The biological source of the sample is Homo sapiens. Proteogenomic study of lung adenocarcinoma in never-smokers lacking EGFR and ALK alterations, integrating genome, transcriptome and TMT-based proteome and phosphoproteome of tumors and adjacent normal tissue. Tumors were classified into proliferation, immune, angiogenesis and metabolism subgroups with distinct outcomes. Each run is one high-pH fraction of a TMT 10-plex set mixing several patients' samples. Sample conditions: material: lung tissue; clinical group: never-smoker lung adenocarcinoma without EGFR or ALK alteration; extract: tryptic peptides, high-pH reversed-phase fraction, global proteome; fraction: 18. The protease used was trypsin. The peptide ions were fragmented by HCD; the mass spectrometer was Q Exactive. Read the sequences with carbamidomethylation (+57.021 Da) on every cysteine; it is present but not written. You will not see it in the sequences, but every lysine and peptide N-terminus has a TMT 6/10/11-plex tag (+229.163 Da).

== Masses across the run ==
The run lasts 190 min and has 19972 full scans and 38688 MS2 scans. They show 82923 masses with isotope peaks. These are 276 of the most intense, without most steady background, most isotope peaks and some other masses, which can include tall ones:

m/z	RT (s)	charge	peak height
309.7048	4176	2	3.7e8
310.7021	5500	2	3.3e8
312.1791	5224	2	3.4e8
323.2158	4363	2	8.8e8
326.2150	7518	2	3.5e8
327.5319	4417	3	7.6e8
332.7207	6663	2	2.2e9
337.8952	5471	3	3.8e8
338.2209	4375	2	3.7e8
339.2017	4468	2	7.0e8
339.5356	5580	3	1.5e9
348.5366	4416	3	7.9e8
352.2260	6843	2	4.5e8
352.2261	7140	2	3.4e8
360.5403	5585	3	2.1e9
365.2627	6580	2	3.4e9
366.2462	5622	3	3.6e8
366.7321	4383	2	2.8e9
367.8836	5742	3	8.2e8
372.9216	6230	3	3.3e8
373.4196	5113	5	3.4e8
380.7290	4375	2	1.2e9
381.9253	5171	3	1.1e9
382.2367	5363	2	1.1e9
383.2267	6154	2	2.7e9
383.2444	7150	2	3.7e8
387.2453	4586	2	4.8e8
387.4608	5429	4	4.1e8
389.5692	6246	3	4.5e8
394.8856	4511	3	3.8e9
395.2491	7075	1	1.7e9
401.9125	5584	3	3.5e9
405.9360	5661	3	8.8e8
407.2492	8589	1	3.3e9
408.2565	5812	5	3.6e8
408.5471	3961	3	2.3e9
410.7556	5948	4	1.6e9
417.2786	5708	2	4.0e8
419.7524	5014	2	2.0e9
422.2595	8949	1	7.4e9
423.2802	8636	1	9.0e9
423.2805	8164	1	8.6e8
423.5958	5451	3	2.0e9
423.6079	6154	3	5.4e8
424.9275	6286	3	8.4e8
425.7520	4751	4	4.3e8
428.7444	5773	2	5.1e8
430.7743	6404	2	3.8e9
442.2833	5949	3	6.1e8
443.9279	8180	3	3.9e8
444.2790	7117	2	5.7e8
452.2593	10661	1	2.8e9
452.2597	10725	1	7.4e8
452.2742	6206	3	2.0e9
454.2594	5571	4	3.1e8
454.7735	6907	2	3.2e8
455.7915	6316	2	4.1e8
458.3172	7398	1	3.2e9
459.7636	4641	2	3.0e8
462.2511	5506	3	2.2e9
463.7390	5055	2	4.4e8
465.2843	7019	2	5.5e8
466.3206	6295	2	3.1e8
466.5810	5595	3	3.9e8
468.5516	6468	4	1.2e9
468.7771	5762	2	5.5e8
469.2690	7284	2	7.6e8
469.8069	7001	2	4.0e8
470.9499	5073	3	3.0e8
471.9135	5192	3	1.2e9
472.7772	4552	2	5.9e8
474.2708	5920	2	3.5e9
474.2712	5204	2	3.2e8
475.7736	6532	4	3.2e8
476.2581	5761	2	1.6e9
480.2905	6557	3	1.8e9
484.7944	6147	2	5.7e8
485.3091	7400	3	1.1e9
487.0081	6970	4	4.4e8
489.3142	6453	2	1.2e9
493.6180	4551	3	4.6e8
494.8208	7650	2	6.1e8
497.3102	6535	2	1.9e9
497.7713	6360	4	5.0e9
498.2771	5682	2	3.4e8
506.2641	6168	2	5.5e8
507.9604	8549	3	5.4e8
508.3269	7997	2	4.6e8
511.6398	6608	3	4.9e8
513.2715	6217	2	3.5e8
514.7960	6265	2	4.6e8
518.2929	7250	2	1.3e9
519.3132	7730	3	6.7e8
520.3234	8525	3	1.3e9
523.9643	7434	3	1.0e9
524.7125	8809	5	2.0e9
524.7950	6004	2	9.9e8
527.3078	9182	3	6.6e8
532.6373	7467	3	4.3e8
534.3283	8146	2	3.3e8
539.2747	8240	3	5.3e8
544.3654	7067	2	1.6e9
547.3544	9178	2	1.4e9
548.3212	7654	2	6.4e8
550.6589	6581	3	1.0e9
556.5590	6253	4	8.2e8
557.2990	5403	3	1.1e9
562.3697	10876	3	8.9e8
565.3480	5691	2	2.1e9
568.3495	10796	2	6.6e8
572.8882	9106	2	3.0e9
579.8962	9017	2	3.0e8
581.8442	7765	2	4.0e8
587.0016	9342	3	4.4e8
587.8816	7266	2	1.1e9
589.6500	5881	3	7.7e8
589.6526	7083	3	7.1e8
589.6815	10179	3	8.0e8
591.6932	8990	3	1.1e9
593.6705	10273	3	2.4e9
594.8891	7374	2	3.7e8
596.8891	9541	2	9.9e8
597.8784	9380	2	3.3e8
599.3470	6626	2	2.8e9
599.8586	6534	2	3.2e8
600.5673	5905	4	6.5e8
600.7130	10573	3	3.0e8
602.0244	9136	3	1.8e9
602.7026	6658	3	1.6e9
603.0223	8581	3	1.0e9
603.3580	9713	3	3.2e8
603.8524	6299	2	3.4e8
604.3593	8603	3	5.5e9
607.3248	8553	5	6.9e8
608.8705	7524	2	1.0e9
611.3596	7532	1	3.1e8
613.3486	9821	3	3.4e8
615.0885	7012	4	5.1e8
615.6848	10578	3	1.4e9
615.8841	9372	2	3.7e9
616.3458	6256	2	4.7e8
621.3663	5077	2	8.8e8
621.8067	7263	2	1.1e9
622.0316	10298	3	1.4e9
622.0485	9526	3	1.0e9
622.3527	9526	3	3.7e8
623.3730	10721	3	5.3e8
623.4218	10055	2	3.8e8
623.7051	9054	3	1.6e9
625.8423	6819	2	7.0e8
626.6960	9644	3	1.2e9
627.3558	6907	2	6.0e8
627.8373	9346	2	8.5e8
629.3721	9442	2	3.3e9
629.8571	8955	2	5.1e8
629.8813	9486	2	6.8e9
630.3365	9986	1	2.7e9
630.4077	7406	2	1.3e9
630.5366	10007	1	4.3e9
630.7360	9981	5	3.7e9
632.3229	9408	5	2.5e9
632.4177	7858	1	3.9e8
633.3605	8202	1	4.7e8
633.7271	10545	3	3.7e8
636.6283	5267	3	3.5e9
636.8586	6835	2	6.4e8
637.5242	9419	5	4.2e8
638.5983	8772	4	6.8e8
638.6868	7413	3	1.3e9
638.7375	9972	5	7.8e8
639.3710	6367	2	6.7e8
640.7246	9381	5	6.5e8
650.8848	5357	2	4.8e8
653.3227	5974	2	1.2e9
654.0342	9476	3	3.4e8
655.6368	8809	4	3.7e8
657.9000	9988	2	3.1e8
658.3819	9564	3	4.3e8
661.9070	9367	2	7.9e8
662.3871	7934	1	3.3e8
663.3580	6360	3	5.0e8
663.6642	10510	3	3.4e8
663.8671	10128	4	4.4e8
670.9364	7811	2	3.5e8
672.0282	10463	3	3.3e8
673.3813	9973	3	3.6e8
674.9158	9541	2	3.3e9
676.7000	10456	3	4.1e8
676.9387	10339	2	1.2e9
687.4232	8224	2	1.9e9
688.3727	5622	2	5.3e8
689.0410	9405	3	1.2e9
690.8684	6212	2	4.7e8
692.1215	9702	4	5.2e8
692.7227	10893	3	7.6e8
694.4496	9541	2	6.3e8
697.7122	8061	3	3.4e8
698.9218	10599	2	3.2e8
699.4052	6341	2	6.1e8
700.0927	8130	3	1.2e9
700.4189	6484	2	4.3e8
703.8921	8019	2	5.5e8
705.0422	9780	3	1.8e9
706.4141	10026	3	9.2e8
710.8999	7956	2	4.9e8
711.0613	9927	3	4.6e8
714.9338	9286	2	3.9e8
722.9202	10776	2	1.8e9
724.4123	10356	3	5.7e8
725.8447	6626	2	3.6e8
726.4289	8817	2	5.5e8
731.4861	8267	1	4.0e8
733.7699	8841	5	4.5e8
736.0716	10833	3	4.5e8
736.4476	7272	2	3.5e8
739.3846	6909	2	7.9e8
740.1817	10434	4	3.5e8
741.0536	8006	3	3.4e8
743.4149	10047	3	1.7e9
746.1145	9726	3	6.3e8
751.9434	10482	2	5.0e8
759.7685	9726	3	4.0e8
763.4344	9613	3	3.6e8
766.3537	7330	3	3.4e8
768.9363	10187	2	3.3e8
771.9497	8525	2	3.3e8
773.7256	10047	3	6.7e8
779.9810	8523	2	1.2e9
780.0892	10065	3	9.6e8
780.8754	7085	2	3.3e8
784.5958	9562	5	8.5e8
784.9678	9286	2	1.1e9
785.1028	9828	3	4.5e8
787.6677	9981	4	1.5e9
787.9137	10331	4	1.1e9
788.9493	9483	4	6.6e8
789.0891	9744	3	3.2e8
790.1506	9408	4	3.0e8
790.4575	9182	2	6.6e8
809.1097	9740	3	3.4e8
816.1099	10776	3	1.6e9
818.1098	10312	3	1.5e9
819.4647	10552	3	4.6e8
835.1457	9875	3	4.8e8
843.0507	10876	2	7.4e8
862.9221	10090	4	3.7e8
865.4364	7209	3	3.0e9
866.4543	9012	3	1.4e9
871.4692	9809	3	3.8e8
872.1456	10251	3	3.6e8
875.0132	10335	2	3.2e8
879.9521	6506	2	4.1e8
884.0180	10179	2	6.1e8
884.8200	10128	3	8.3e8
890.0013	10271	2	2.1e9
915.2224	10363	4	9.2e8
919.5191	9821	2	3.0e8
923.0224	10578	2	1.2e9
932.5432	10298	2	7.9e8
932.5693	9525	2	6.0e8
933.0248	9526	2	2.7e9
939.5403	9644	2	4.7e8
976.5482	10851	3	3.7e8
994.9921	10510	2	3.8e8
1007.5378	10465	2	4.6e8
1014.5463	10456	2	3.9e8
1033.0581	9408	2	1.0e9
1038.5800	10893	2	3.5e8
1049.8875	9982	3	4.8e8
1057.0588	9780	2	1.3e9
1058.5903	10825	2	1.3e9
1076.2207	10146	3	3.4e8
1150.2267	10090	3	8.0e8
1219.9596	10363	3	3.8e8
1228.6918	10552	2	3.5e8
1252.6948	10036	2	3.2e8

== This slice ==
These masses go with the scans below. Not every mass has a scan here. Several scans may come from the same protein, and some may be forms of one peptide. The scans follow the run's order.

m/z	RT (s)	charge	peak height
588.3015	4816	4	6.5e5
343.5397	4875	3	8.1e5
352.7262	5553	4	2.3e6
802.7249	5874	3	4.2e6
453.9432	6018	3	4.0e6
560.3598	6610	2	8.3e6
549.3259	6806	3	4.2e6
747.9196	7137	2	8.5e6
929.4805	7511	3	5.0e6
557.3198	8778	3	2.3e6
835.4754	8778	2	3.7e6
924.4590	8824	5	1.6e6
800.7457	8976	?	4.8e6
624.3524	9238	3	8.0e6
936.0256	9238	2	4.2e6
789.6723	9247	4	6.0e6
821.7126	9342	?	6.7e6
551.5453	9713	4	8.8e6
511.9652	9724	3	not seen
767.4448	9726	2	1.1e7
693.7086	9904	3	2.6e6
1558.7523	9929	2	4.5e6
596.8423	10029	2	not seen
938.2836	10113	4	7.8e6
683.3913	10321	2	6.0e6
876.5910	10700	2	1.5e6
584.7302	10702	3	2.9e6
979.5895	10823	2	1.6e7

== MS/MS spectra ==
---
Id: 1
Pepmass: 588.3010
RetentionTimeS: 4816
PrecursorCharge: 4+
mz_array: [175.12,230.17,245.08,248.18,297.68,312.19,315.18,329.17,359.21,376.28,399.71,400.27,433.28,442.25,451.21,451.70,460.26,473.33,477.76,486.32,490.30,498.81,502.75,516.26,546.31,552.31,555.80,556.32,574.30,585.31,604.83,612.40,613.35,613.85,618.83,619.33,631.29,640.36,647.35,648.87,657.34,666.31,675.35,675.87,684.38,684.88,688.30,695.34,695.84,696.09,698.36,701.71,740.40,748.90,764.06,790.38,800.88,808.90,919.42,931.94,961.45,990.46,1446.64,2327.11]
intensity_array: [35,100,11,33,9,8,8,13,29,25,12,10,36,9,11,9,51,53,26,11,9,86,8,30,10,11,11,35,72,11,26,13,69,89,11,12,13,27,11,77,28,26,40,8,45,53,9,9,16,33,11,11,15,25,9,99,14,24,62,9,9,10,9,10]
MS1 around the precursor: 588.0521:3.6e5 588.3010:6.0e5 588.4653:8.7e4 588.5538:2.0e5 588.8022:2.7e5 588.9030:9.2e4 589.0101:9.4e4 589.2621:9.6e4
Plausible peptides:
#1 ETNTDEAANDNM(+15.99)AVRPK | 95%
Protein: Protein WWC2 (WWC2, Q6AWC2)
Fragment matches:
cleaved tag: 230.17
b5+: 790.38
b3+: 574.30
b6+: 919.42
y2+: 473.33
b2+: 460.26
b4+: 675.35
b1+: 359.21
b4-H2O+: 657.34
y1+: 376.28
y3-NH3+: 612.40
a4+: 647.35
y5++: 400.27
b7+: 990.46
a3+: 546.31
b2-H2O+: 442.25

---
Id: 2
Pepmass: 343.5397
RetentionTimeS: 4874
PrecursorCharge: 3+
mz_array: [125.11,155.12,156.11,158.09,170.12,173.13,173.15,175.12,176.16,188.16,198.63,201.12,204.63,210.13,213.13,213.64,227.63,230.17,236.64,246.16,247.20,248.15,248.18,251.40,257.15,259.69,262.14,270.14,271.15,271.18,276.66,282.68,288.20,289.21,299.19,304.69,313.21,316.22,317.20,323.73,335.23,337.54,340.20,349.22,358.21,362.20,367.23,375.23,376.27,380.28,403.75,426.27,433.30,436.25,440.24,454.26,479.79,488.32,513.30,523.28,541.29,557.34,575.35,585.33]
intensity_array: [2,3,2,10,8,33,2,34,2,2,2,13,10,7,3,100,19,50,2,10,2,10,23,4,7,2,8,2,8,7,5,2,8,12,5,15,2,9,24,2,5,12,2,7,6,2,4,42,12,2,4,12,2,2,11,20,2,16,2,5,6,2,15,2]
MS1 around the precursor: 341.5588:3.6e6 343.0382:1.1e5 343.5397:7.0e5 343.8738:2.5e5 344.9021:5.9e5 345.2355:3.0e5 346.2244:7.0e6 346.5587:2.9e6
Plausible peptides:
#1 SHSLSIR | 99%
Protein: WD repeat-containing protein 37 (WDR37, Q9Y2I8)
Fragment matches:
cleaved tag: 230.17
y3+: 375.23
y1+: 175.12
internal SL-CO: 173.13
b1+: 317.20
b2+: 454.26
b2++: 227.63
y4+: 488.32
y5+: 575.35
internal SL: 201.12
a2+: 426.27
a1+: 289.21
precursor-H2O+++: 337.54
y1-NH3+: 158.09
b3-H2O++: 262.14
y2+: 288.20
b3++: 271.15
y2-NH3+: 271.18
b3+: 541.29
y3-NH3+: 358.21
b3-H2O+: 523.28
y5-H2O+: 557.34
a3+: 513.30
b5-H2O++: 362.20
b2-H2O+: 436.25

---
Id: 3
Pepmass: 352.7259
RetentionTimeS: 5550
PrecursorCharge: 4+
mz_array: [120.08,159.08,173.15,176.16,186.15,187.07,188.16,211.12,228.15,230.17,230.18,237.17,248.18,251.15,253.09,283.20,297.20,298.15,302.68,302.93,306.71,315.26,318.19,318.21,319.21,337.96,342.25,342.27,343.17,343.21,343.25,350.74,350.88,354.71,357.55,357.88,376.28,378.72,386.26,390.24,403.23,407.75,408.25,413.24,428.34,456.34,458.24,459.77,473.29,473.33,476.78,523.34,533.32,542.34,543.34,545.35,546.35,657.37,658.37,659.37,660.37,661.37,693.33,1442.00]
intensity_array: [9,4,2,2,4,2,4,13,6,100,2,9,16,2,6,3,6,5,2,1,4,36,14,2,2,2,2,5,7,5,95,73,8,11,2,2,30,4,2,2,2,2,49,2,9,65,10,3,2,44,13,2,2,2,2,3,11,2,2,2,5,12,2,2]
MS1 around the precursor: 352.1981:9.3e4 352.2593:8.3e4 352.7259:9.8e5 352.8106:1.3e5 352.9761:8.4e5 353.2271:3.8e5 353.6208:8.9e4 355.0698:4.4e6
Plausible peptides:
#1 LLHDARPK | 99%
Protein: DNA (cytosine-5)-methyltransferase 3A (DNMT3A, Q9Y6K1)
Fragment matches:
cleaved tag: 230.17
b1+: 343.25
y4++: 350.74
b2+: 456.34
y5++: 408.25
y2+: 473.33
a1+: 315.26
y1+: 376.28
y6+++: 318.19
y6++: 476.78
b4++: 354.71
a2+: 428.34
y2++: 237.17
internal DAR: 343.17
internal AR: 228.15
b3++: 297.20
internal HD: 253.09
y3-NH3++: 306.71
internal DA-CO: 159.08
b6-NH3++: 459.77
internal DA: 187.07
y7++: 533.32
b5++: 390.24
internal LH: 251.15

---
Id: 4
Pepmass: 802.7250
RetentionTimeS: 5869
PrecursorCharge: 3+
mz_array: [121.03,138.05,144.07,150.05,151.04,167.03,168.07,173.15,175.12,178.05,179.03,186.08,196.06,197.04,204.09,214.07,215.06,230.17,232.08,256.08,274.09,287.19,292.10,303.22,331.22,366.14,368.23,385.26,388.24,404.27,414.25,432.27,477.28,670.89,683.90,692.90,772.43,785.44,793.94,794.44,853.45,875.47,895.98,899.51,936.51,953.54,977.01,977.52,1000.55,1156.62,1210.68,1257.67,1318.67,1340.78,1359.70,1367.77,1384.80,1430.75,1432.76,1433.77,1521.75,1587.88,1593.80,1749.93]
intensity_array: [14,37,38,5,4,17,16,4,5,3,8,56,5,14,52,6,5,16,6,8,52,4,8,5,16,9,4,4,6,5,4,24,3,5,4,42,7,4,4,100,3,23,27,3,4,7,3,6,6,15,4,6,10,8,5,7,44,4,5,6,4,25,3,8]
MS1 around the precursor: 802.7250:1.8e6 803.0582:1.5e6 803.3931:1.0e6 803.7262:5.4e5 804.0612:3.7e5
Plausible peptides:
#1 TTPPTTATPIR and O-linked sugar of composition HexNAc2Hex2NeuAc1 (+1021.360 Da), position not fixed by the fragments | 90%
Protein: Fibronectin (FN1, P02751)
Fragment matches:
Y1++: 794.44
ox HexNAc-H2O: 186.08
ox NeuAc-H2O: 274.09
ox HexNAc: 204.09
Y0+: 1384.80
Y0++: 692.90
ox HexNAc fragment: 144.07
ox HexNAc fragment: 138.05
Y1+: 1587.88
b2+: 432.27
b1+: 331.22
ox HexNAc-2H2O: 168.07
cleaved tag: 230.17
ox HexHexNAc: 366.14
ox NeuAc: 292.10
y9+: 953.54
b8+: 1000.55
a1+: 303.22
y1+: 175.12
a2+: 404.27
y9-NH3+: 936.51
y3+: 385.26
y3-NH3+: 368.23
b10+: 1210.68
b2-H2O+: 414.25
y9++: 477.28
b7+: 899.51

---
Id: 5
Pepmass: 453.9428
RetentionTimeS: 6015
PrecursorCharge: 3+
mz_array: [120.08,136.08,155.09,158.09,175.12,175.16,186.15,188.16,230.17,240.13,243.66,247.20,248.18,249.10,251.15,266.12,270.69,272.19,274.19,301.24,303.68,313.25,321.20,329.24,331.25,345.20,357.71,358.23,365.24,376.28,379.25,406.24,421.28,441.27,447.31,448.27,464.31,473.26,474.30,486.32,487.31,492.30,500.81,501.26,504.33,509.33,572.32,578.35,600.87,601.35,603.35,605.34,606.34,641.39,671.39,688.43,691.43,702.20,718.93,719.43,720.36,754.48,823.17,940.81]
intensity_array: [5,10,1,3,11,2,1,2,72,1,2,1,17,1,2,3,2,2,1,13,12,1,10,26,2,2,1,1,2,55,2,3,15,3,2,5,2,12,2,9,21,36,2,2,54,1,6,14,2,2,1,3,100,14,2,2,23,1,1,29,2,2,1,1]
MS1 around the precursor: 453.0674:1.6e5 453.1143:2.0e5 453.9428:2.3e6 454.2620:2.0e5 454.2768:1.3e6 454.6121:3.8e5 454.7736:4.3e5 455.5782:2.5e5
Plausible peptides:
#1 VYNLHQK | 99%
Protein: Autophagy-related protein 9A (ATG9A, Q7Z3C6)
Fragment matches:
b3+: 606.34
cleaved tag: 230.17
y1+: 376.28
y2+: 504.33
b2+: 492.30
b4+: 719.43
b1+: 329.24
a4+: 691.43
y2-NH3+: 487.31
y3+: 641.39
a3+: 578.35
a1+: 301.24
y3++: 321.20
imm(Y): 136.08
y2-H2O+: 486.32
precursor-NH3+++: 448.27
internal HQ: 266.12
internal LH: 251.15
y4+: 754.48
a2+: 464.31

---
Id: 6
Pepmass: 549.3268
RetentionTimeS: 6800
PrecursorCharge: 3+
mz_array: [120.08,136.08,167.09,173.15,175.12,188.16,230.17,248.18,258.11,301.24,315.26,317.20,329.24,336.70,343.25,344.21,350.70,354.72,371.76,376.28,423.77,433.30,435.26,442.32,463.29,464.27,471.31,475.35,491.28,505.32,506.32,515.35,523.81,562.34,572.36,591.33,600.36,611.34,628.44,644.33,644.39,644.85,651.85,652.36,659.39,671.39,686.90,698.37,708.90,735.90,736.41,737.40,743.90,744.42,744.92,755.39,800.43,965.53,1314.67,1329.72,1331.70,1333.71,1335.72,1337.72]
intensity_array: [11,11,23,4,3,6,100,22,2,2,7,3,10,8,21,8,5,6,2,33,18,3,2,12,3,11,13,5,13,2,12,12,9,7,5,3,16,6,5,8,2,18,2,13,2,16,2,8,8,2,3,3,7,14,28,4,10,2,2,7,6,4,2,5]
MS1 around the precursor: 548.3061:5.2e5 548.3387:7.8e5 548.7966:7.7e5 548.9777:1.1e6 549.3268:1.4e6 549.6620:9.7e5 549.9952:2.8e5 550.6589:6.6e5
Plausible peptides:
#1 LQEAESNLRK | 99%
Protein: Rho GTPase-activating protein 45 (ARHGAP45, Q92619)
Fragment matches:
cleaved tag: 230.17
y1+: 376.28
b1+: 343.25
y5++: 423.77
b3+: 600.36
b4+: 671.39
b2+: 471.31
y9++: 652.36
y2-NH3+: 515.35
b5+: 800.43
y7++: 523.81
a1+: 315.26
a3+: 572.36
y3-NH3+: 628.44

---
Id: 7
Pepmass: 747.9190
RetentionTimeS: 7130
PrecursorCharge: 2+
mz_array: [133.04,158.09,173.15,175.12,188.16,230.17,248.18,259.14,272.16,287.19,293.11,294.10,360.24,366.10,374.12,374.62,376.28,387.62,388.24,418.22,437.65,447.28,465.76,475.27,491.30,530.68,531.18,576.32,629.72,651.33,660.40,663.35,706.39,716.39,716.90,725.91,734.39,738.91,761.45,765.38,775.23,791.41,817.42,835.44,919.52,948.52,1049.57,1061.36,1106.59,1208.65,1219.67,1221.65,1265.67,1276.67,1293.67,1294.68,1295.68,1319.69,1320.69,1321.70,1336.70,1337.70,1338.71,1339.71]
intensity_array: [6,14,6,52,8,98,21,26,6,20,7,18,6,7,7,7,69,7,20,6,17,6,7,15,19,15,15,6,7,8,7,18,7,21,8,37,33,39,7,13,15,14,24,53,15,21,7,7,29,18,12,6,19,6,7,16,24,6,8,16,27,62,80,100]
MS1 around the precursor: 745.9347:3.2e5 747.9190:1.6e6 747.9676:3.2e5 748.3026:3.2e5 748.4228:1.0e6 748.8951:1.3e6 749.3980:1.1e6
Plausible peptides:
#1 GTSTSATLTGLTR | 99%
Protein: Fibronectin (FN1, P02751)
Fragment matches:
cleaved tag: 230.17
b7+: 835.44
y1+: 175.12
precursor-H2O++: 738.91
b6+: 734.39
b10+: 1106.59
y2-NH3+: 259.14
b7-H2O+: 817.42
b8+: 948.52
b2+: 388.24
b1+: 287.19
b5+: 663.35
y12+: 1208.65
b3+: 475.27
y9+: 919.52
y1-NH3+: 158.09
b11+: 1219.67
y7+: 761.45
y6+: 660.40
a6+: 706.39
b9+: 1049.57
b4+: 576.32
a2+: 360.24
internal LTG: 272.16
a3+: 447.28

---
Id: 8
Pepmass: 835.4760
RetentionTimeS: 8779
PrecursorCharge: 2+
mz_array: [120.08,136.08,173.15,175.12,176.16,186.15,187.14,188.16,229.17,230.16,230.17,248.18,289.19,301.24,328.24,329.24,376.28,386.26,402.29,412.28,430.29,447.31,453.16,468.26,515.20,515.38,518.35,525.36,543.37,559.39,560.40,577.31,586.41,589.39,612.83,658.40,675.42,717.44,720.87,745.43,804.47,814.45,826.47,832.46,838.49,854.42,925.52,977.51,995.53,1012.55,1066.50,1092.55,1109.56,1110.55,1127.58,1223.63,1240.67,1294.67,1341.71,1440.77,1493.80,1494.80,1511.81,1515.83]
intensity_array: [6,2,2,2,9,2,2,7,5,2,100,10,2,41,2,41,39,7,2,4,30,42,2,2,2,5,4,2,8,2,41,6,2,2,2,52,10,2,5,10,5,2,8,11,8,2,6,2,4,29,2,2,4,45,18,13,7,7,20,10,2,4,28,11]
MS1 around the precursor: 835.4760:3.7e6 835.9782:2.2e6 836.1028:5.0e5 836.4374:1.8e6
Plausible peptides:
#1 VTIDSSYDIAK | 99%
Protein: Chitinase-3-like protein 1 (CHI3L1, P36222)
Fragment matches:
cleaved tag: 230.17
b4+: 658.40
b8+: 1110.55
y2+: 447.31
y3+: 560.40
b1+: 329.24
a1+: 301.24
y1+: 376.28
b2+: 430.29
y7+: 1012.55
y10+: 1341.71
y8+: 1127.58
b9+: 1223.63
b6+: 832.46
y4+: 675.42
b5+: 745.43
b3+: 543.37
y5+: 838.49
precursor-H2O++: 826.47
b10+: 1294.67
y9+: 1240.67
y6+: 925.52
a6+: 804.47
a3+: 515.38
b7+: 995.53
b2-H2O+: 412.28
y8-H2O+: 1109.56
b3-H2O+: 525.36
imm(Y): 136.08
a2+: 402.29
internal DSSY: 453.16
b6-H2O+: 814.45
a5+: 717.44
b8-H2O+: 1092.55
b7-H2O+: 977.51

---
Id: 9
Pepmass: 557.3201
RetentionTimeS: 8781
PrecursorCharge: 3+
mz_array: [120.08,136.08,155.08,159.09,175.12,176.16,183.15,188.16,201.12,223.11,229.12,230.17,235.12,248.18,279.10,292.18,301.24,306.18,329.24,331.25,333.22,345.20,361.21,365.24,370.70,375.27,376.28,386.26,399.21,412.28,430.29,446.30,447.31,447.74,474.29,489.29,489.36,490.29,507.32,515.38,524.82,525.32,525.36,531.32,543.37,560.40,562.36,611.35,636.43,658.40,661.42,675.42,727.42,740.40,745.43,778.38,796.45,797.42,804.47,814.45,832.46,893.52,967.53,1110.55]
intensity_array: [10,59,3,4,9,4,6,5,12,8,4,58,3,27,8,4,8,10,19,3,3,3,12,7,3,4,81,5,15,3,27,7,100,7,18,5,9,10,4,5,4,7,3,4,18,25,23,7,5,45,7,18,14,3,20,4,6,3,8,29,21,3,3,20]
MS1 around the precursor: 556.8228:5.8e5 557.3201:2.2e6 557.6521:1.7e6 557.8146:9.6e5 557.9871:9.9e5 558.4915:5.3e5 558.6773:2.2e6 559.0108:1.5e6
The same neutral mass as scan 8, at another charge and at about the same time. Recurring here: scan 8's b4+, b5+, b6+, b8+, y1+, y2+, y3+ and y4+.
Plausible peptides:
#1 VTIDSSYDIAK | 99%
Protein: Chitinase-3-like protein 1 (CHI3L1, P36222)
Fragment matches:
y2+: 447.31
y1+: 376.28
imm(Y): 136.08
cleaved tag: 230.17
b4+: 658.40
b6-H2O+: 814.45
b2+: 430.29
y3+: 560.40
b6+: 832.46
b5+: 745.43
b8+: 1110.55
b1+: 329.24
y4+: 675.42
b3+: 543.37
b5-H2O+: 727.42
internal ID-CO: 201.12
internal YD: 279.10
a1+: 301.24
a6+: 804.47
a3+: 515.38
internal ID: 229.12
b3-H2O+: 525.36
b2-H2O+: 412.28

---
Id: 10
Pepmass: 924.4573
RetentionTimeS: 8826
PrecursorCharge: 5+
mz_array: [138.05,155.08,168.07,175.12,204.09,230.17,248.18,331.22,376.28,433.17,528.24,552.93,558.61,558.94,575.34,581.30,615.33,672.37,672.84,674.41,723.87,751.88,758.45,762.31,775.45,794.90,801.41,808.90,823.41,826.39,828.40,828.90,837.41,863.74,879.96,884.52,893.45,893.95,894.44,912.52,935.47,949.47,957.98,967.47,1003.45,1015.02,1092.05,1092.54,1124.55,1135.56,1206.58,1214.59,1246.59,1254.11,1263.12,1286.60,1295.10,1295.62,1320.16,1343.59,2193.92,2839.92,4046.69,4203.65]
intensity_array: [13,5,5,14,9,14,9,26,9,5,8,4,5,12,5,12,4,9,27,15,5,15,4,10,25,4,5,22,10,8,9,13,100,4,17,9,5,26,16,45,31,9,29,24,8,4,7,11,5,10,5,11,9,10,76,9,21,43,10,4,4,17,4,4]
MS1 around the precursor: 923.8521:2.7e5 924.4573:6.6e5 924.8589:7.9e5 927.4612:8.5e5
Plausible peptides:
#1 TPFVTHPGYDTGNGIQLPGTSGQQPSVGQQM(+15.99)IFEEHGFRR with an M+2 precursor | 70%
#2 TPFVTHPGYDTGNGIQLPGTSGQQP(+15.99)SVGQQMIFEEHGFRR with an M+2 precursor | 10%
Protein: Fibronectin (FN1, P02751), if the peptide is right
Fragment matches for the leading candidate:
b14++: 837.41
y23-CH4SO++: 1263.12
b6+: 912.52
y23++ M+1: 1295.62
y16-CH4SO++: 935.47
b16++: 957.98
b10++: 672.84
b1+: 331.22
b15++: 893.95
b5+: 775.45
y16++: 967.47
b13++: 808.90
y23++: 1295.10
b4+: 674.41
b12++: 751.88
y1+: 175.12
cleaved tag: 230.17
b14-NH3++: 828.90
y22-CH4SO++: 1214.59
y23-NH3++: 1286.60
b16-NH3++: 949.47
y22++: 1246.59
a6+: 884.52
y5+: 672.37
b14-H2O++: 828.40
internal PGTSGQ: 528.24
b3+: 575.34
internal PG: 155.08
internal PGYD: 433.17
y6+: 801.41
y23+++: 863.74
b9++: 615.33

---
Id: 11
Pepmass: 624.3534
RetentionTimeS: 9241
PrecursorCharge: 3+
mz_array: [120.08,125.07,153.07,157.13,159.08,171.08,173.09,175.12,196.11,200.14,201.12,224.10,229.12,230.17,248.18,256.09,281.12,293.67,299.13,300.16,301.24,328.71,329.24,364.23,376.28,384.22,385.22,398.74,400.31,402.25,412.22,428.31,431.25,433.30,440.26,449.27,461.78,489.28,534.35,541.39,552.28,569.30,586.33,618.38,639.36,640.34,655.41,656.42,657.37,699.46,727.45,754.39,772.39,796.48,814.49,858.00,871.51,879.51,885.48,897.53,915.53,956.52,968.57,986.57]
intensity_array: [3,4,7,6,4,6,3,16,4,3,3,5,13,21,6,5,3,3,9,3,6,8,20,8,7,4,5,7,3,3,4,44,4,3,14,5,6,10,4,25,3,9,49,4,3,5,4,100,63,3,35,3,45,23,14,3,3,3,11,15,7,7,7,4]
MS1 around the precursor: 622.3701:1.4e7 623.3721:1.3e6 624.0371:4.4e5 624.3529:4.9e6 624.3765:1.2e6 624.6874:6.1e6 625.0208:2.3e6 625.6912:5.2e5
Plausible peptides:
#1 VVIDASTAIDAPSNLR | 99%
Protein: Fibronectin (FN1, P02751)
Fragment matches:
b4+: 656.42
y6+: 657.37
y5+: 586.33
y7+: 772.39
b2+: 428.31
b5+: 727.45
b3+: 541.39
b6-H2O+: 796.48
cleaved tag: 230.17
b1+: 329.24
y1+: 175.12
b7-H2O+: 897.53
b6+: 814.49
internal ID: 229.12
y8+: 885.48
y4+: 489.28
internal PSN: 299.13
y5-NH3+: 569.30
b8-H2O+: 968.57
y9+: 956.52
b7+: 915.53
a1+: 301.24
y3-NH3+: 385.22
y6-NH3+: 640.34
b8+: 986.57
internal AS: 159.08
internal PSNL: 412.22
internal PSN-H2O: 281.12
y7-H2O+: 754.39
y5++: 293.67
y6-H2O+: 639.36
y3+: 402.25
a5+: 699.46
internal TA: 173.09
internal ID-CO: 201.12
internal IDA: 300.16
a2+: 400.31

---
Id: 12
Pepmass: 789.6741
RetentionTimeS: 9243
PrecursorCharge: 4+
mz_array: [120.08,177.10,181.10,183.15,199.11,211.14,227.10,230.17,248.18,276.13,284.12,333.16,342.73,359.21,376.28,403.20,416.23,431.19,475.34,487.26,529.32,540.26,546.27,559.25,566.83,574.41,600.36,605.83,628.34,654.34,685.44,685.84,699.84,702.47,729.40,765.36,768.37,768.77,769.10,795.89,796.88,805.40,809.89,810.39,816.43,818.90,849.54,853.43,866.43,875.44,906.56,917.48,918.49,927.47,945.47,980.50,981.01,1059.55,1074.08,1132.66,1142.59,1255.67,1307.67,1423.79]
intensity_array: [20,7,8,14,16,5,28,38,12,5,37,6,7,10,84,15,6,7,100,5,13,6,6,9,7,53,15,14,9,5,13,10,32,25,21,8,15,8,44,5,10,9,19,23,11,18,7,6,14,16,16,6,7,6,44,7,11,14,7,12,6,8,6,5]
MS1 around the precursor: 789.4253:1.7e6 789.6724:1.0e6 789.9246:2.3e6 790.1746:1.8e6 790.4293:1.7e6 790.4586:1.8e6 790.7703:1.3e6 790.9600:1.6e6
Plausible peptides:
#1 EGLAESEPM(+15.99)ICHTLPLPEGFQVVK | 90%
Protein: Transcriptional repressor CTCF (CTCF, P49711)
Fragment matches:
y2+: 475.34
y1+: 376.28
y3+: 574.41
b7+: 945.47
cleaved tag: 230.17
internal PEG: 284.12
internal EP: 227.10
y4+: 702.47
b5+: 729.40
imm(F): 120.08
internal EP-CO: 199.11
y6+: 906.56
b4+: 600.36
internal LP-CO: 183.15
b3+: 529.32
y4-NH3+: 685.44
y8+: 1132.66
b6+: 816.43
b1+: 359.21
internal PEGFQ: 559.25
y8++: 566.83
internal PEGF: 431.19
y5+: 849.54
b7-H2O+: 927.47
b2+: 416.23
a7+: 917.48
internal GFQ: 333.16
internal FQ: 276.13
internal LP: 211.14

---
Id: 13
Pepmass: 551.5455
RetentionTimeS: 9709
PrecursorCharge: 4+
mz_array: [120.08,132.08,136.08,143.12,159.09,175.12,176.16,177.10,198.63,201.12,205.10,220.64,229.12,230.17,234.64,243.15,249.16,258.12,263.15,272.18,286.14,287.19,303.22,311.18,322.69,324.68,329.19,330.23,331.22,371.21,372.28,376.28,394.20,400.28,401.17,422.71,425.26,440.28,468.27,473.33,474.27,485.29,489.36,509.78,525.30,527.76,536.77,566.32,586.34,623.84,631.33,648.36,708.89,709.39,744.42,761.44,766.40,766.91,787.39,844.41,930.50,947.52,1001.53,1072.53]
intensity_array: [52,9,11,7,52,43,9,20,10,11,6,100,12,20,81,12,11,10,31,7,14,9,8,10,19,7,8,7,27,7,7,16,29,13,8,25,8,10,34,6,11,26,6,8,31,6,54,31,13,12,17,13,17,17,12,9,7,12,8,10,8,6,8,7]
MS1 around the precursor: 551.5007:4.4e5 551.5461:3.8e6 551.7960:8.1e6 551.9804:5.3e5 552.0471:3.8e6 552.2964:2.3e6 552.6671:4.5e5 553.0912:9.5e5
Plausible peptides:
#1 THGFDGLDLAWLYPGRR | 99%
Protein: Chitinase-3-like protein 1 (CHI3L1, P36222)
Fragment matches:
b2++: 234.64
b8++: 536.77
imm(F): 120.08
imm(W): 159.09
y1+: 175.12
b2+: 468.27
b3+: 525.30
b3++: 263.15
y9++: 566.32
b5++: 394.20
b1+: 331.22
y4+: 485.29
b6++: 422.71
internal GF-CO: 177.10
cleaved tag: 230.17
y12++ M+1: 709.39
y12++: 708.89
y5-NH3+: 631.33
internal DGL: 286.14
y5+: 648.36
y10++: 623.84
y4++: 243.15
y13++ M+1: 766.91
y6-NH3+: 744.42
internal LD: 229.12
y7++: 474.27
imm(Y): 136.08
internal LD-CO: 201.12
internal AW: 258.12
b6+: 844.41
a2+: 440.28
internal PGR: 311.18
y6+: 761.44
y8++: 509.78
y7-NH3+: 930.50
b5+: 787.39
a1+: 303.22
y8-NH3+: 1001.53
internal DGLD: 401.17
y13++: 766.40
internal LAW: 371.21
y5++: 324.68
b8+: 1072.53
b8-H2O++: 527.76
internal GF: 205.10
y7+: 947.52

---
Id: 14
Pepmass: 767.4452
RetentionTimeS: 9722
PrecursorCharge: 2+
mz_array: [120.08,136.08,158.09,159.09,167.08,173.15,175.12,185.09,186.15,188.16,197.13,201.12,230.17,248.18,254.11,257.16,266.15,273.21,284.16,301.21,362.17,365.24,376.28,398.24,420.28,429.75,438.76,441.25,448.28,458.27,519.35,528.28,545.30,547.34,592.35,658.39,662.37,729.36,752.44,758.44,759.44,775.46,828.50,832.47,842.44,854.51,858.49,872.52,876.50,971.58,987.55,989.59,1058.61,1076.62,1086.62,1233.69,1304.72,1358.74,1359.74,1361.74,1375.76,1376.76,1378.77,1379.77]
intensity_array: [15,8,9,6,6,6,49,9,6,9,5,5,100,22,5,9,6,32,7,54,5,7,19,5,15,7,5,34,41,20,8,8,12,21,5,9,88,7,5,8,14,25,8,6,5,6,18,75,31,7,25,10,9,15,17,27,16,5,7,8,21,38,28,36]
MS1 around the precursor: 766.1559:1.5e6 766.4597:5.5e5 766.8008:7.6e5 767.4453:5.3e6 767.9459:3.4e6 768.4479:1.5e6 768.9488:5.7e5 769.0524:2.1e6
Plausible peptides:
#1 AFVDLTLSPSVR | 99%
Protein: Solute carrier family 12 member 9 (SLC12A9, Q9BXP2)
Fragment matches:
cleaved tag: 230.17
b4+: 662.37
y8+: 872.52
b1+: 301.21
y1+: 175.12
b2+: 448.28
y4-NH3+: 441.25
a1+: 273.21
b6+: 876.50
y11+: 1233.69
b5+: 775.46
y9+: 987.55
b3+: 547.34
y4+: 458.27
b6-H2O+: 858.49
y10+: 1086.62
a2+: 420.28
b8+: 1076.62
imm(F): 120.08
y7+: 759.44
y5+: 545.30
b7+: 989.59
y1-NH3+: 158.09
y2-NH3+: 257.16
internal SP: 185.09
b8-H2O+: 1058.61
y6+: 658.39
y5-NH3+: 528.28
precursor-H2O++: 758.44
a3+: 519.35
internal PSV: 284.16
b7-H2O+: 971.58
internal PSV-H2O: 266.15
y8-H2O+: 854.51
internal SP-H2O: 167.08
internal FVD: 362.17
internal LS: 201.12

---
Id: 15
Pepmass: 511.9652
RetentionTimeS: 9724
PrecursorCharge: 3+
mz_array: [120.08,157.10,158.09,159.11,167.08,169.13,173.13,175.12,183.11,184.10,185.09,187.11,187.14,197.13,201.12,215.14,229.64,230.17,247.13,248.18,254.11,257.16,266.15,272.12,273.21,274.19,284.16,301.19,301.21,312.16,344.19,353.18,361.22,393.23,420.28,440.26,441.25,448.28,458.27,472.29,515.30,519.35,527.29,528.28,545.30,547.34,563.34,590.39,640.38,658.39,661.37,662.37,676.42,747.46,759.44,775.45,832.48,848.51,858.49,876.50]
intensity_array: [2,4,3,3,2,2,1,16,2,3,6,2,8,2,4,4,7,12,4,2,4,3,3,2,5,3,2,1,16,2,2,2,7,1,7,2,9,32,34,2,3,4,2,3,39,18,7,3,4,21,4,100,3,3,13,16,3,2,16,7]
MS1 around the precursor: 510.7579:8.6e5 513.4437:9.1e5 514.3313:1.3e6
Same neutral mass as scan 14, at another charge and at about the same time. Recurring here: scan 14's b4+, b5+, b6+, y1+, y4+, y5+, y6+ and y7+.
Plausible peptides:
#1 AFVDLTLSPSVR | 99%
Protein: Solute carrier family 12 member 9 (SLC12A9, Q9BXP2)
Fragment matches:
b4+: 662.37
y5+: 545.30
y4+: 458.27
b2+: 448.28
y6+: 658.39
b3+: 547.34
b5+: 775.45
b6-H2O+: 858.49
b1+: 301.21
y1+: 175.12
y7+: 759.44
cleaved tag: 230.17
y4-NH3+: 441.25
internal LT-CO: 187.14
y3+: 361.22
a2+: 420.28
b6+: 876.50
y4++: 229.64
internal SP: 185.09
a1+: 273.21
internal SP-CO: 157.10
internal LS: 201.12
internal SPS-H2O: 254.11
a3+: 519.35
y6-H2O+: 640.38
internal LT: 215.14
a5+: 747.46
y2-NH3+: 257.16
internal SV-CO: 159.11
y5-NH3+: 528.28
y1-NH3+: 158.09
internal PSV-H2O: 266.15
y2+: 274.19
internal PSV: 284.16
internal SPS: 272.12
internal LT-H2O: 197.13
internal SP-H2O: 167.08
y5-H2O+: 527.29
internal SV: 187.11
imm(F): 120.08
y4-H2O+: 440.26
y3-NH3+: 344.19
internal LS-H2O: 183.11
a6+: 848.51
internal LS-CO: 173.13

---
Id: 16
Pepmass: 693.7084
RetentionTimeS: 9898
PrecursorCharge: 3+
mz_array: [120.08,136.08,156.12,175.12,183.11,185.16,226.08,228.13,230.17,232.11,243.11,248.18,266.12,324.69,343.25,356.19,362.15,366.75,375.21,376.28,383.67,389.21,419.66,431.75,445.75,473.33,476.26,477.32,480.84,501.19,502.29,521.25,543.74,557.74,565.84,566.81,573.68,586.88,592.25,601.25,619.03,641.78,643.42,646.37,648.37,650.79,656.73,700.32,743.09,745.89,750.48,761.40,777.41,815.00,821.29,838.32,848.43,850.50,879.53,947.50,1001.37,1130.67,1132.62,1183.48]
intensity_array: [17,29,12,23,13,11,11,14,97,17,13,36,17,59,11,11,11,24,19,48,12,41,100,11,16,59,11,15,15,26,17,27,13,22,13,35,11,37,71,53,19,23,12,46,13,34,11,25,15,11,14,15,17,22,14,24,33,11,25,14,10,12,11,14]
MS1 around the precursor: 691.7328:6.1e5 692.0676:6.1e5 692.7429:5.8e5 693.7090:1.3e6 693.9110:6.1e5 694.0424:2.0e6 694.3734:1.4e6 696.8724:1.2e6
Plausible peptides:
#1 RFDEILEVSDGIMVAR | 99%
Protein: Pyruvate kinase PKLR (PKLR, P30613)
Fragment matches:
cleaved tag: 230.17
b3++: 324.69
y6+: 646.37
b4++: 389.21
b7++: 566.81
y8+: 848.43
y1+: 175.12
b6++: 502.29
b4+: 777.41
imm(F): 120.08
b5++: 445.75
y7+: 761.40
y9+: 947.50
b3+: 648.37
y4+: 476.26
b7+: 1132.62
b11++: 745.89

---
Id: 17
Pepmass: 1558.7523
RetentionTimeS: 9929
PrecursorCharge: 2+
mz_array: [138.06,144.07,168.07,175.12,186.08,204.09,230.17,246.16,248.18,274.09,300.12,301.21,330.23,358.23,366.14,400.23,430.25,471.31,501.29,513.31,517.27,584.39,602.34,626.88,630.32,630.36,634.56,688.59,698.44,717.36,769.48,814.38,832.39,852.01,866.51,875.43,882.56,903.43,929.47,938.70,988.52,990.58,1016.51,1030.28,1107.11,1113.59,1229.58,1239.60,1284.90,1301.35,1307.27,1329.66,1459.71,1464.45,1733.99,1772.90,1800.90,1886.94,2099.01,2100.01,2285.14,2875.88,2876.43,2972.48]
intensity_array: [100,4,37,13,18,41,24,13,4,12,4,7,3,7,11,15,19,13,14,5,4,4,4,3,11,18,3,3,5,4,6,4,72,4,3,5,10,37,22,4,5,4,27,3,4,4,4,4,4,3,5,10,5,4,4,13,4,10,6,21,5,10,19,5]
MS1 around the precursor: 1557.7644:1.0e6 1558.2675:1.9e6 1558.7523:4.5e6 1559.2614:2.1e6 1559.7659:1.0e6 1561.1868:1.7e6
Plausible peptides:
#1 AEAESDALPDDTVIESEALPSDIAAEAR with an M+2 precursor | 90%
Protein: ATP-dependent RNA helicase DDX24 (DDX24, Q9GZR7)
Fragment matches:
b6+: 832.39
b7+: 903.43
b8+: 1016.51
cleaved tag: 230.17
y9+: 929.47
y20+ M+1: 2100.01
b2+: 430.25
y6+: 630.36
b3+: 501.29
y2+: 246.16
y1+: 175.12
b4+: 630.32
y13+: 1329.66
y18+: 1886.94
b1+: 301.21
y20+: 2099.01
a7+: 875.43
a8+: 988.52
y11+: 1113.59
y5+: 517.27
b5+: 717.36
internal PSD: 300.12
a4+: 602.34
b6-H2O+: 814.38

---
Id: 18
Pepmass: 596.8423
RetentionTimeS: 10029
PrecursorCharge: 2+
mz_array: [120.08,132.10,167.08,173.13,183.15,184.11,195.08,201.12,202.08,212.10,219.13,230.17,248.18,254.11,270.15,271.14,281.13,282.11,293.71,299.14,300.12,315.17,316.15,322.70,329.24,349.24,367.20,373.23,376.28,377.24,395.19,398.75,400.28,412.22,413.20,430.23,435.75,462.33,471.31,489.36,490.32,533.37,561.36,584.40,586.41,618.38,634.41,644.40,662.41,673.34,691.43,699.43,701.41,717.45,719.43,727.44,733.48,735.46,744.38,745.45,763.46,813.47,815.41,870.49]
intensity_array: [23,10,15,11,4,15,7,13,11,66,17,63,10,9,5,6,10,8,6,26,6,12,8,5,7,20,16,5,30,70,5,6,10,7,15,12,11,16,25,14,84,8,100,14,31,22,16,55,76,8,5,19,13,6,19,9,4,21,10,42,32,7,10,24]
Plausible peptides:
#1 FLATTPNSL | 99%
Protein: Fibronectin (FN1, P02751)
Fragment matches:
b3+: 561.36
b2+: 490.32
b4+: 662.41
b1+: 377.24
internal PN: 212.10
cleaved tag: 230.17
b4-H2O+: 644.40
b5-H2O+: 745.45
b5+: 763.46
internal PNS: 299.14
imm(F): 120.08
a5+: 735.46
a1+: 349.24
y2+: 219.13
a4+: 634.41
a2+: 462.33
y4-NH3+: 413.20
internal PN-CO: 184.11
y2-H2O+: 201.12
y3-H2O+: 315.17
y4+: 430.23
internal NS: 202.08
internal PNS-H2O: 281.13
y1+: 132.10
a3+: 533.37
y3-NH3+: 316.15
y4-H2O+: 412.22

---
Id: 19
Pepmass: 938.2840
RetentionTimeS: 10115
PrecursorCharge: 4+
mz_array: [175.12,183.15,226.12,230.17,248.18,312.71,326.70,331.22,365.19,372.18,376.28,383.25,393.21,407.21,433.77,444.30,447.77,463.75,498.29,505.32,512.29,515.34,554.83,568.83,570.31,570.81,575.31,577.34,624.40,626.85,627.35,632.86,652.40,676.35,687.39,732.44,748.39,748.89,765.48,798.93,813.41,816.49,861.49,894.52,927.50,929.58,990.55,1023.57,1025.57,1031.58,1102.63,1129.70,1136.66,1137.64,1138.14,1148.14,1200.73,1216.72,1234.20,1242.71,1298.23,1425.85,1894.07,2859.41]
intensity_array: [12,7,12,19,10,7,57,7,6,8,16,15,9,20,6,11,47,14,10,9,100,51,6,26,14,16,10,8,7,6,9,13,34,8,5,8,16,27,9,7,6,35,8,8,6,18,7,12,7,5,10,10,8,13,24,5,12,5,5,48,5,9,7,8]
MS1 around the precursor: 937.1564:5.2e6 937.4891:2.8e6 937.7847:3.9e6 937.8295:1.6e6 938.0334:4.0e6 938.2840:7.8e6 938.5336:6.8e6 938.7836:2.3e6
Plausible peptides:
#1 TLAHLEELQPLPQRPSPWPQASLLGATVTVLR with an M+2 precursor | 99%
Protein: Integrator complex assembly factor BRAT1 (BRAT1, Q6PJG6)
Fragment matches:
b7++: 512.29
b4++: 326.70
b3+: 515.34
y23++: 1242.71
b6++: 447.77
y8+: 816.49
b4+: 652.40
b8++: 568.83
y21++ M+1: 1138.14
cleaved tag: 230.17
y9+: 929.58
b5++: 383.25
b9++: 632.86
y21++: 1137.64
y1+: 175.12
internal QP: 226.12
b7+: 1023.57
y12+: 1200.73
b2+: 444.30
y11+: 1129.70
b5+: 765.48
y14+: 1425.85
b6+: 894.52
internal LEE: 372.18
b8+: 1136.66
b1+: 331.22
a4+: 624.40
y24-NH3++: 1298.23
y23-NH3++: 1234.20

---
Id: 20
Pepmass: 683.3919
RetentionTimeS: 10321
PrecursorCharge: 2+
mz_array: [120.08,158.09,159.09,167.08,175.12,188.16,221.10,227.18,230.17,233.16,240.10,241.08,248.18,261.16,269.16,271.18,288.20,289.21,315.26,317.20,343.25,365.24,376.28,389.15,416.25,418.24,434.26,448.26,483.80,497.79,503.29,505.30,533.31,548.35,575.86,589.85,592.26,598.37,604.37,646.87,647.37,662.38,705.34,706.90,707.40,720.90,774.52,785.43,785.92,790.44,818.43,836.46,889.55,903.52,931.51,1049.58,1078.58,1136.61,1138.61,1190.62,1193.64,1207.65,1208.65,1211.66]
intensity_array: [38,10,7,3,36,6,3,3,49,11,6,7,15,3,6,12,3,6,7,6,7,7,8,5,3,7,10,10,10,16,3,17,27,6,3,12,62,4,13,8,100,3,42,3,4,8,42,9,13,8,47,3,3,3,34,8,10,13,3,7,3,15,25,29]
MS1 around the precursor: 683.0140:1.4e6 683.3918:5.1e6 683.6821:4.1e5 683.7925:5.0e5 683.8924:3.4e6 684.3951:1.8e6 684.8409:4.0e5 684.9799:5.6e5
Plausible peptides:
#1 SCDLLLFLR | 99%
Protein: Integrator complex assembly factor BRAT1 (BRAT1, Q6PJG6)
Fragment matches:
b3+: 592.26
cleaved tag: 230.17
b5+: 818.43
y6+: 774.52
b4+: 705.34
imm(F): 120.08
y1+: 175.12
b6+: 931.51
y2-NH3+: 271.18
internal LF-CO: 233.16
b7+: 1078.58
y1-NH3+: 158.09
a5+: 790.44
y8+: 1049.58
y3-NH3+: 418.24
b1+: 317.20
y4+: 548.35
a1+: 289.21
internal CDL: 389.15
internal LF: 261.16
y2+: 288.20
internal LL: 227.18
y7+: 889.55
a6+: 903.52

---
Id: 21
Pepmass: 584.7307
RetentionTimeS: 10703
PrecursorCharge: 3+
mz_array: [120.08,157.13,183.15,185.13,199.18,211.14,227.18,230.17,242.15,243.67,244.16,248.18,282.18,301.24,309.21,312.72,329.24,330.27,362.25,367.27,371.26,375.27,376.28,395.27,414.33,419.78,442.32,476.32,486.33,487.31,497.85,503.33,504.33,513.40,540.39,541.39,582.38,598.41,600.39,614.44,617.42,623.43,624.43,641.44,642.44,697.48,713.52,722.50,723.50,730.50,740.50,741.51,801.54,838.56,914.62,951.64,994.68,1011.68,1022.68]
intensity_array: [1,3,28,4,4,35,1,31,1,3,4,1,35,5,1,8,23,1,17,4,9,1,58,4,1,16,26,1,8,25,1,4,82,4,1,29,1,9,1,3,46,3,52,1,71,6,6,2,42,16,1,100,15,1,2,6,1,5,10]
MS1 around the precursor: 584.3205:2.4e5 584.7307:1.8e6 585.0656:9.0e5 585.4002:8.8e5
Plausible peptides:
#1 VLVTVPLALLQK | 99%
Protein: Lysine-specific histone demethylase 2 (KDM1B, Q8NB78)
Fragment matches:
b5+: 741.51
y2+: 504.33
b4+: 642.44
y1+: 376.28
b4-H2O+: 624.43
y3+: 617.42
b5-H2O+: 723.50
internal PLA: 282.18
internal PL: 211.14
cleaved tag: 230.17
b3+: 541.39
internal PL-CO: 183.15
b2+: 442.32
y2-NH3+: 487.31
b1+: 329.24
y4+: 730.50
y5+: 801.54
b8+: 1022.68
y2-H2O+: 486.33
a5+: 713.52
b7+: 951.64
a1+: 301.24
y7+: 1011.68
internal LL-CO: 199.18
internal LA: 185.13
y2-NH3++: 244.16
internal PLAL: 395.27
a3+: 513.40
internal LA-CO: 157.13
a4+: 614.44
y6+: 914.62
y3-NH3+: 600.39
y3++: 309.21
internal LQ: 242.15
internal LL: 227.18
b6+: 838.56
a2+: 414.33
a8+: 994.68

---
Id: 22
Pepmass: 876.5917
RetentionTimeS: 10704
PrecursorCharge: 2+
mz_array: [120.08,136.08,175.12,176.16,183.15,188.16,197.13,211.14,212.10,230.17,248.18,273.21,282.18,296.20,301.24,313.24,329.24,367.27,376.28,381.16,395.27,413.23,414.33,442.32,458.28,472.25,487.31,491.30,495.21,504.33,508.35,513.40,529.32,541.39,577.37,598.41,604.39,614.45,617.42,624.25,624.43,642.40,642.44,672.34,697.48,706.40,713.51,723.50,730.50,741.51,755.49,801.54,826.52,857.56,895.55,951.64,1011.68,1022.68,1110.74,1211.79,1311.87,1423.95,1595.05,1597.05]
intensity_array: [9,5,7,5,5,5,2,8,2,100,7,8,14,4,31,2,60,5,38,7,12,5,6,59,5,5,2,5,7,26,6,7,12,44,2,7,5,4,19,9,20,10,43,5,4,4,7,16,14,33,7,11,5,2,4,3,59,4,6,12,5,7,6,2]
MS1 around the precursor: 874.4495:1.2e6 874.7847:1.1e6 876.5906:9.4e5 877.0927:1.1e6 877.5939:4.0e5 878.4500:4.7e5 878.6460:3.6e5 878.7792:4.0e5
Same neutral mass as scan 21, at another charge and at about the same time. The peaks in common include that scan's b7+, b8+, y1+, y2+, y3+, y4+, y5+ and y7+.
Plausible peptides:
#1 VLVTVPLALLQK | 99%
Protein: Lysine-specific histone demethylase 2 (KDM1B, Q8NB78)
Fragment matches:
cleaved tag: 230.17
b1+: 329.24
b2+: 442.32
y7+: 1011.68
b3+: 541.39
b4+: 642.44
y1+: 376.28
b5+: 741.51
a1+: 301.24
y2+: 504.33
b4-H2O+: 624.43
y3+: 617.42
b5-H2O+: 723.50
internal PLA: 282.18
y4+: 730.50
y9+: 1211.79
internal PLAL: 395.27
y5+: 801.54
internal PL: 211.14
a3+: 513.40
y11+: 1423.95
a5+: 713.51
a2+: 414.33
internal PLALL: 508.35
y8+: 1110.74
internal PL-CO: 183.15
a4+: 614.45
b8+: 1022.68
b7+: 951.64
y2-NH3+: 487.31
internal VP: 197.13

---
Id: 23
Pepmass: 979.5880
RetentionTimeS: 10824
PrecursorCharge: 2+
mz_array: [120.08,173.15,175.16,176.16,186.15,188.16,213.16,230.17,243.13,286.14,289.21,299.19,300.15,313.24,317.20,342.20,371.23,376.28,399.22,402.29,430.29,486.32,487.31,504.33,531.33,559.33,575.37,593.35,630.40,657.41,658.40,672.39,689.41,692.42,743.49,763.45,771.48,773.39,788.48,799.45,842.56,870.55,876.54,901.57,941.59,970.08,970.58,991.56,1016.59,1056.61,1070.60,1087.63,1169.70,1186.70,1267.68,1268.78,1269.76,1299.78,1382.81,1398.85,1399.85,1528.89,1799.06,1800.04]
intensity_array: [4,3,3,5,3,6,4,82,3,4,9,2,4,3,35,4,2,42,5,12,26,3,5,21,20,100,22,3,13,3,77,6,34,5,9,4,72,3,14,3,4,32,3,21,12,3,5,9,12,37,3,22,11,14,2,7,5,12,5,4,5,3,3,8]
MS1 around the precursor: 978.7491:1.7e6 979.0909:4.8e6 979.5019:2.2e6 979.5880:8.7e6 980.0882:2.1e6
Plausible peptides:
#1 SLEVLVADLVNAQK with an M+1 precursor | 99%
Protein: E3 ubiquitin-protein ligase XIAP (XIAP, P98170)
Fragment matches:
b3+: 559.33
cleaved tag: 230.17
b4+: 658.40
b5+: 771.48
y1+: 376.28
b8+: 1056.61
b1+: 317.20
y4+: 689.41
b6+: 870.55
b2+: 430.29
y3+: 575.37
y8+: 1087.63
y2+: 504.33
y6+: 901.57
a3+: 531.33
y9+: 1186.70
y5+: 788.48
a4+: 630.40
b7+: 941.59
y7+: 1016.59
y10+: 1299.78
a2+: 402.29
b9+: 1169.70
a1+: 289.21
a5+: 743.49
b10+: 1268.78
y4-NH3+: 672.39
internal LVAD: 399.22
y2-NH3+: 487.31
y11+ M+1: 1399.85
b11+: 1382.81
precursor-NH3++: 970.58
internal LEV: 342.20
y11+: 1398.85
internal ADL: 300.15
internal VAD: 286.14
a6+: 842.56
internal VL: 213.16
y8-NH3+: 1070.60
precursor-H2O++: 970.08
internal LE: 243.13
y2-H2O+: 486.32

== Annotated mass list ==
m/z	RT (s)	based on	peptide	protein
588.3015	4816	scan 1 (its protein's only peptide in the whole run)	ETNTDEAANDNM(+15.99)AVRPK	WWC2 (rests on one peptide)
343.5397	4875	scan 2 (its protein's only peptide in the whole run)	SHSLSIR	WDR37 (rests on one peptide)
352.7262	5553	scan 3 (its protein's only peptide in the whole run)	LLHDARPK	DNMT3A (rests on one peptide)
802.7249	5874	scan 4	TTPPTTATPIR + O-linked sugar of composition HexNAc2Hex2NeuAc1 (+1021.360 Da) (site open)	FN1
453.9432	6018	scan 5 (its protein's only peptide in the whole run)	VYNLHQK	ATG9A (rests on one peptide)
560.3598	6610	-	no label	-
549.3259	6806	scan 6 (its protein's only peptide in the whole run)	LQEAESNLRK	ARHGAP45 (rests on one peptide)
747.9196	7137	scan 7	GTSTSATLTGLTR	FN1
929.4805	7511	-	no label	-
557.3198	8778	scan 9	VTIDSSYDIAK	CHI3L1
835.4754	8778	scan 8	VTIDSSYDIAK	CHI3L1
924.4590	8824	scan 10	TPFVTHPGYDTGNGIQLPGTSGQQPSVGQQM(+15.99)IFEEHGFRR with an M+2 precursor (uncertain)	FN1, if the peptide is right
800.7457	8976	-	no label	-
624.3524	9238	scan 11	VVIDASTAIDAPSNLR	FN1
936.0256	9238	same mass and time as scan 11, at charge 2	VVIDASTAIDAPSNLR	FN1
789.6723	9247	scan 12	EGLAESEPM(+15.99)ICHTLPLPEGFQVVK	CTCF
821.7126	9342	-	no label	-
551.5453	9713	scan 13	THGFDGLDLAWLYPGRR	CHI3L1
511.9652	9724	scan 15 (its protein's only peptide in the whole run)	AFVDLTLSPSVR	SLC12A9 (rests on one peptide)
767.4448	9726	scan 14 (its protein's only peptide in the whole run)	AFVDLTLSPSVR	SLC12A9 (rests on one peptide)
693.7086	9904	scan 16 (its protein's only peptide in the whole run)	RFDEILEVSDGIMVAR	PKLR (rests on one peptide)
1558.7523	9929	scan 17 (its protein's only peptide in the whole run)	AEAESDALPDDTVIESEALPSDIAAEAR with an M+2 precursor	DDX24 (rests on one peptide)
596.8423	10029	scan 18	FLATTPNSL	FN1
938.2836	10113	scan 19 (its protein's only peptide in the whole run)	TLAHLEELQPLPQRPSPWPQASLLGATVTVLR with an M+2 precursor	BRAT1 (rests on one peptide)
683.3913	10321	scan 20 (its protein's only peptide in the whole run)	SCDLLLFLR	BRAT1 (rests on one peptide)
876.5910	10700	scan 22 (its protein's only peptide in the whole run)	VLVTVPLALLQK	KDM1B (rests on one peptide)
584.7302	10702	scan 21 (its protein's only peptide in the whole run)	VLVTVPLALLQK	KDM1B (rests on one peptide)
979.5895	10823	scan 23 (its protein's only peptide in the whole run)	SLEVLVADLVNAQK with an M+1 precursor	XIAP (rests on one peptide)

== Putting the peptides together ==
- Scans 4, 7, 11 and 18: 4 peptides of Fibronectin (FN1, P02751). These scans cover residues 1986-2010, 2151-2161 and 2243-2255 of its 2477 residues. Scan 10 may belong here too.
- Scans 8, 9 and 13: 2 peptides of Chitinase-3-like protein 1 (CHI3L1, P36222). These scans cover residues 129-145 and 183-193 of its 383 residues.
- Scans 19 and 20: 2 peptides of Integrator complex assembly factor BRAT1 (BRAT1, Q6PJG6). These scans cover residues 368-399 and 719-727 of its 821 residues.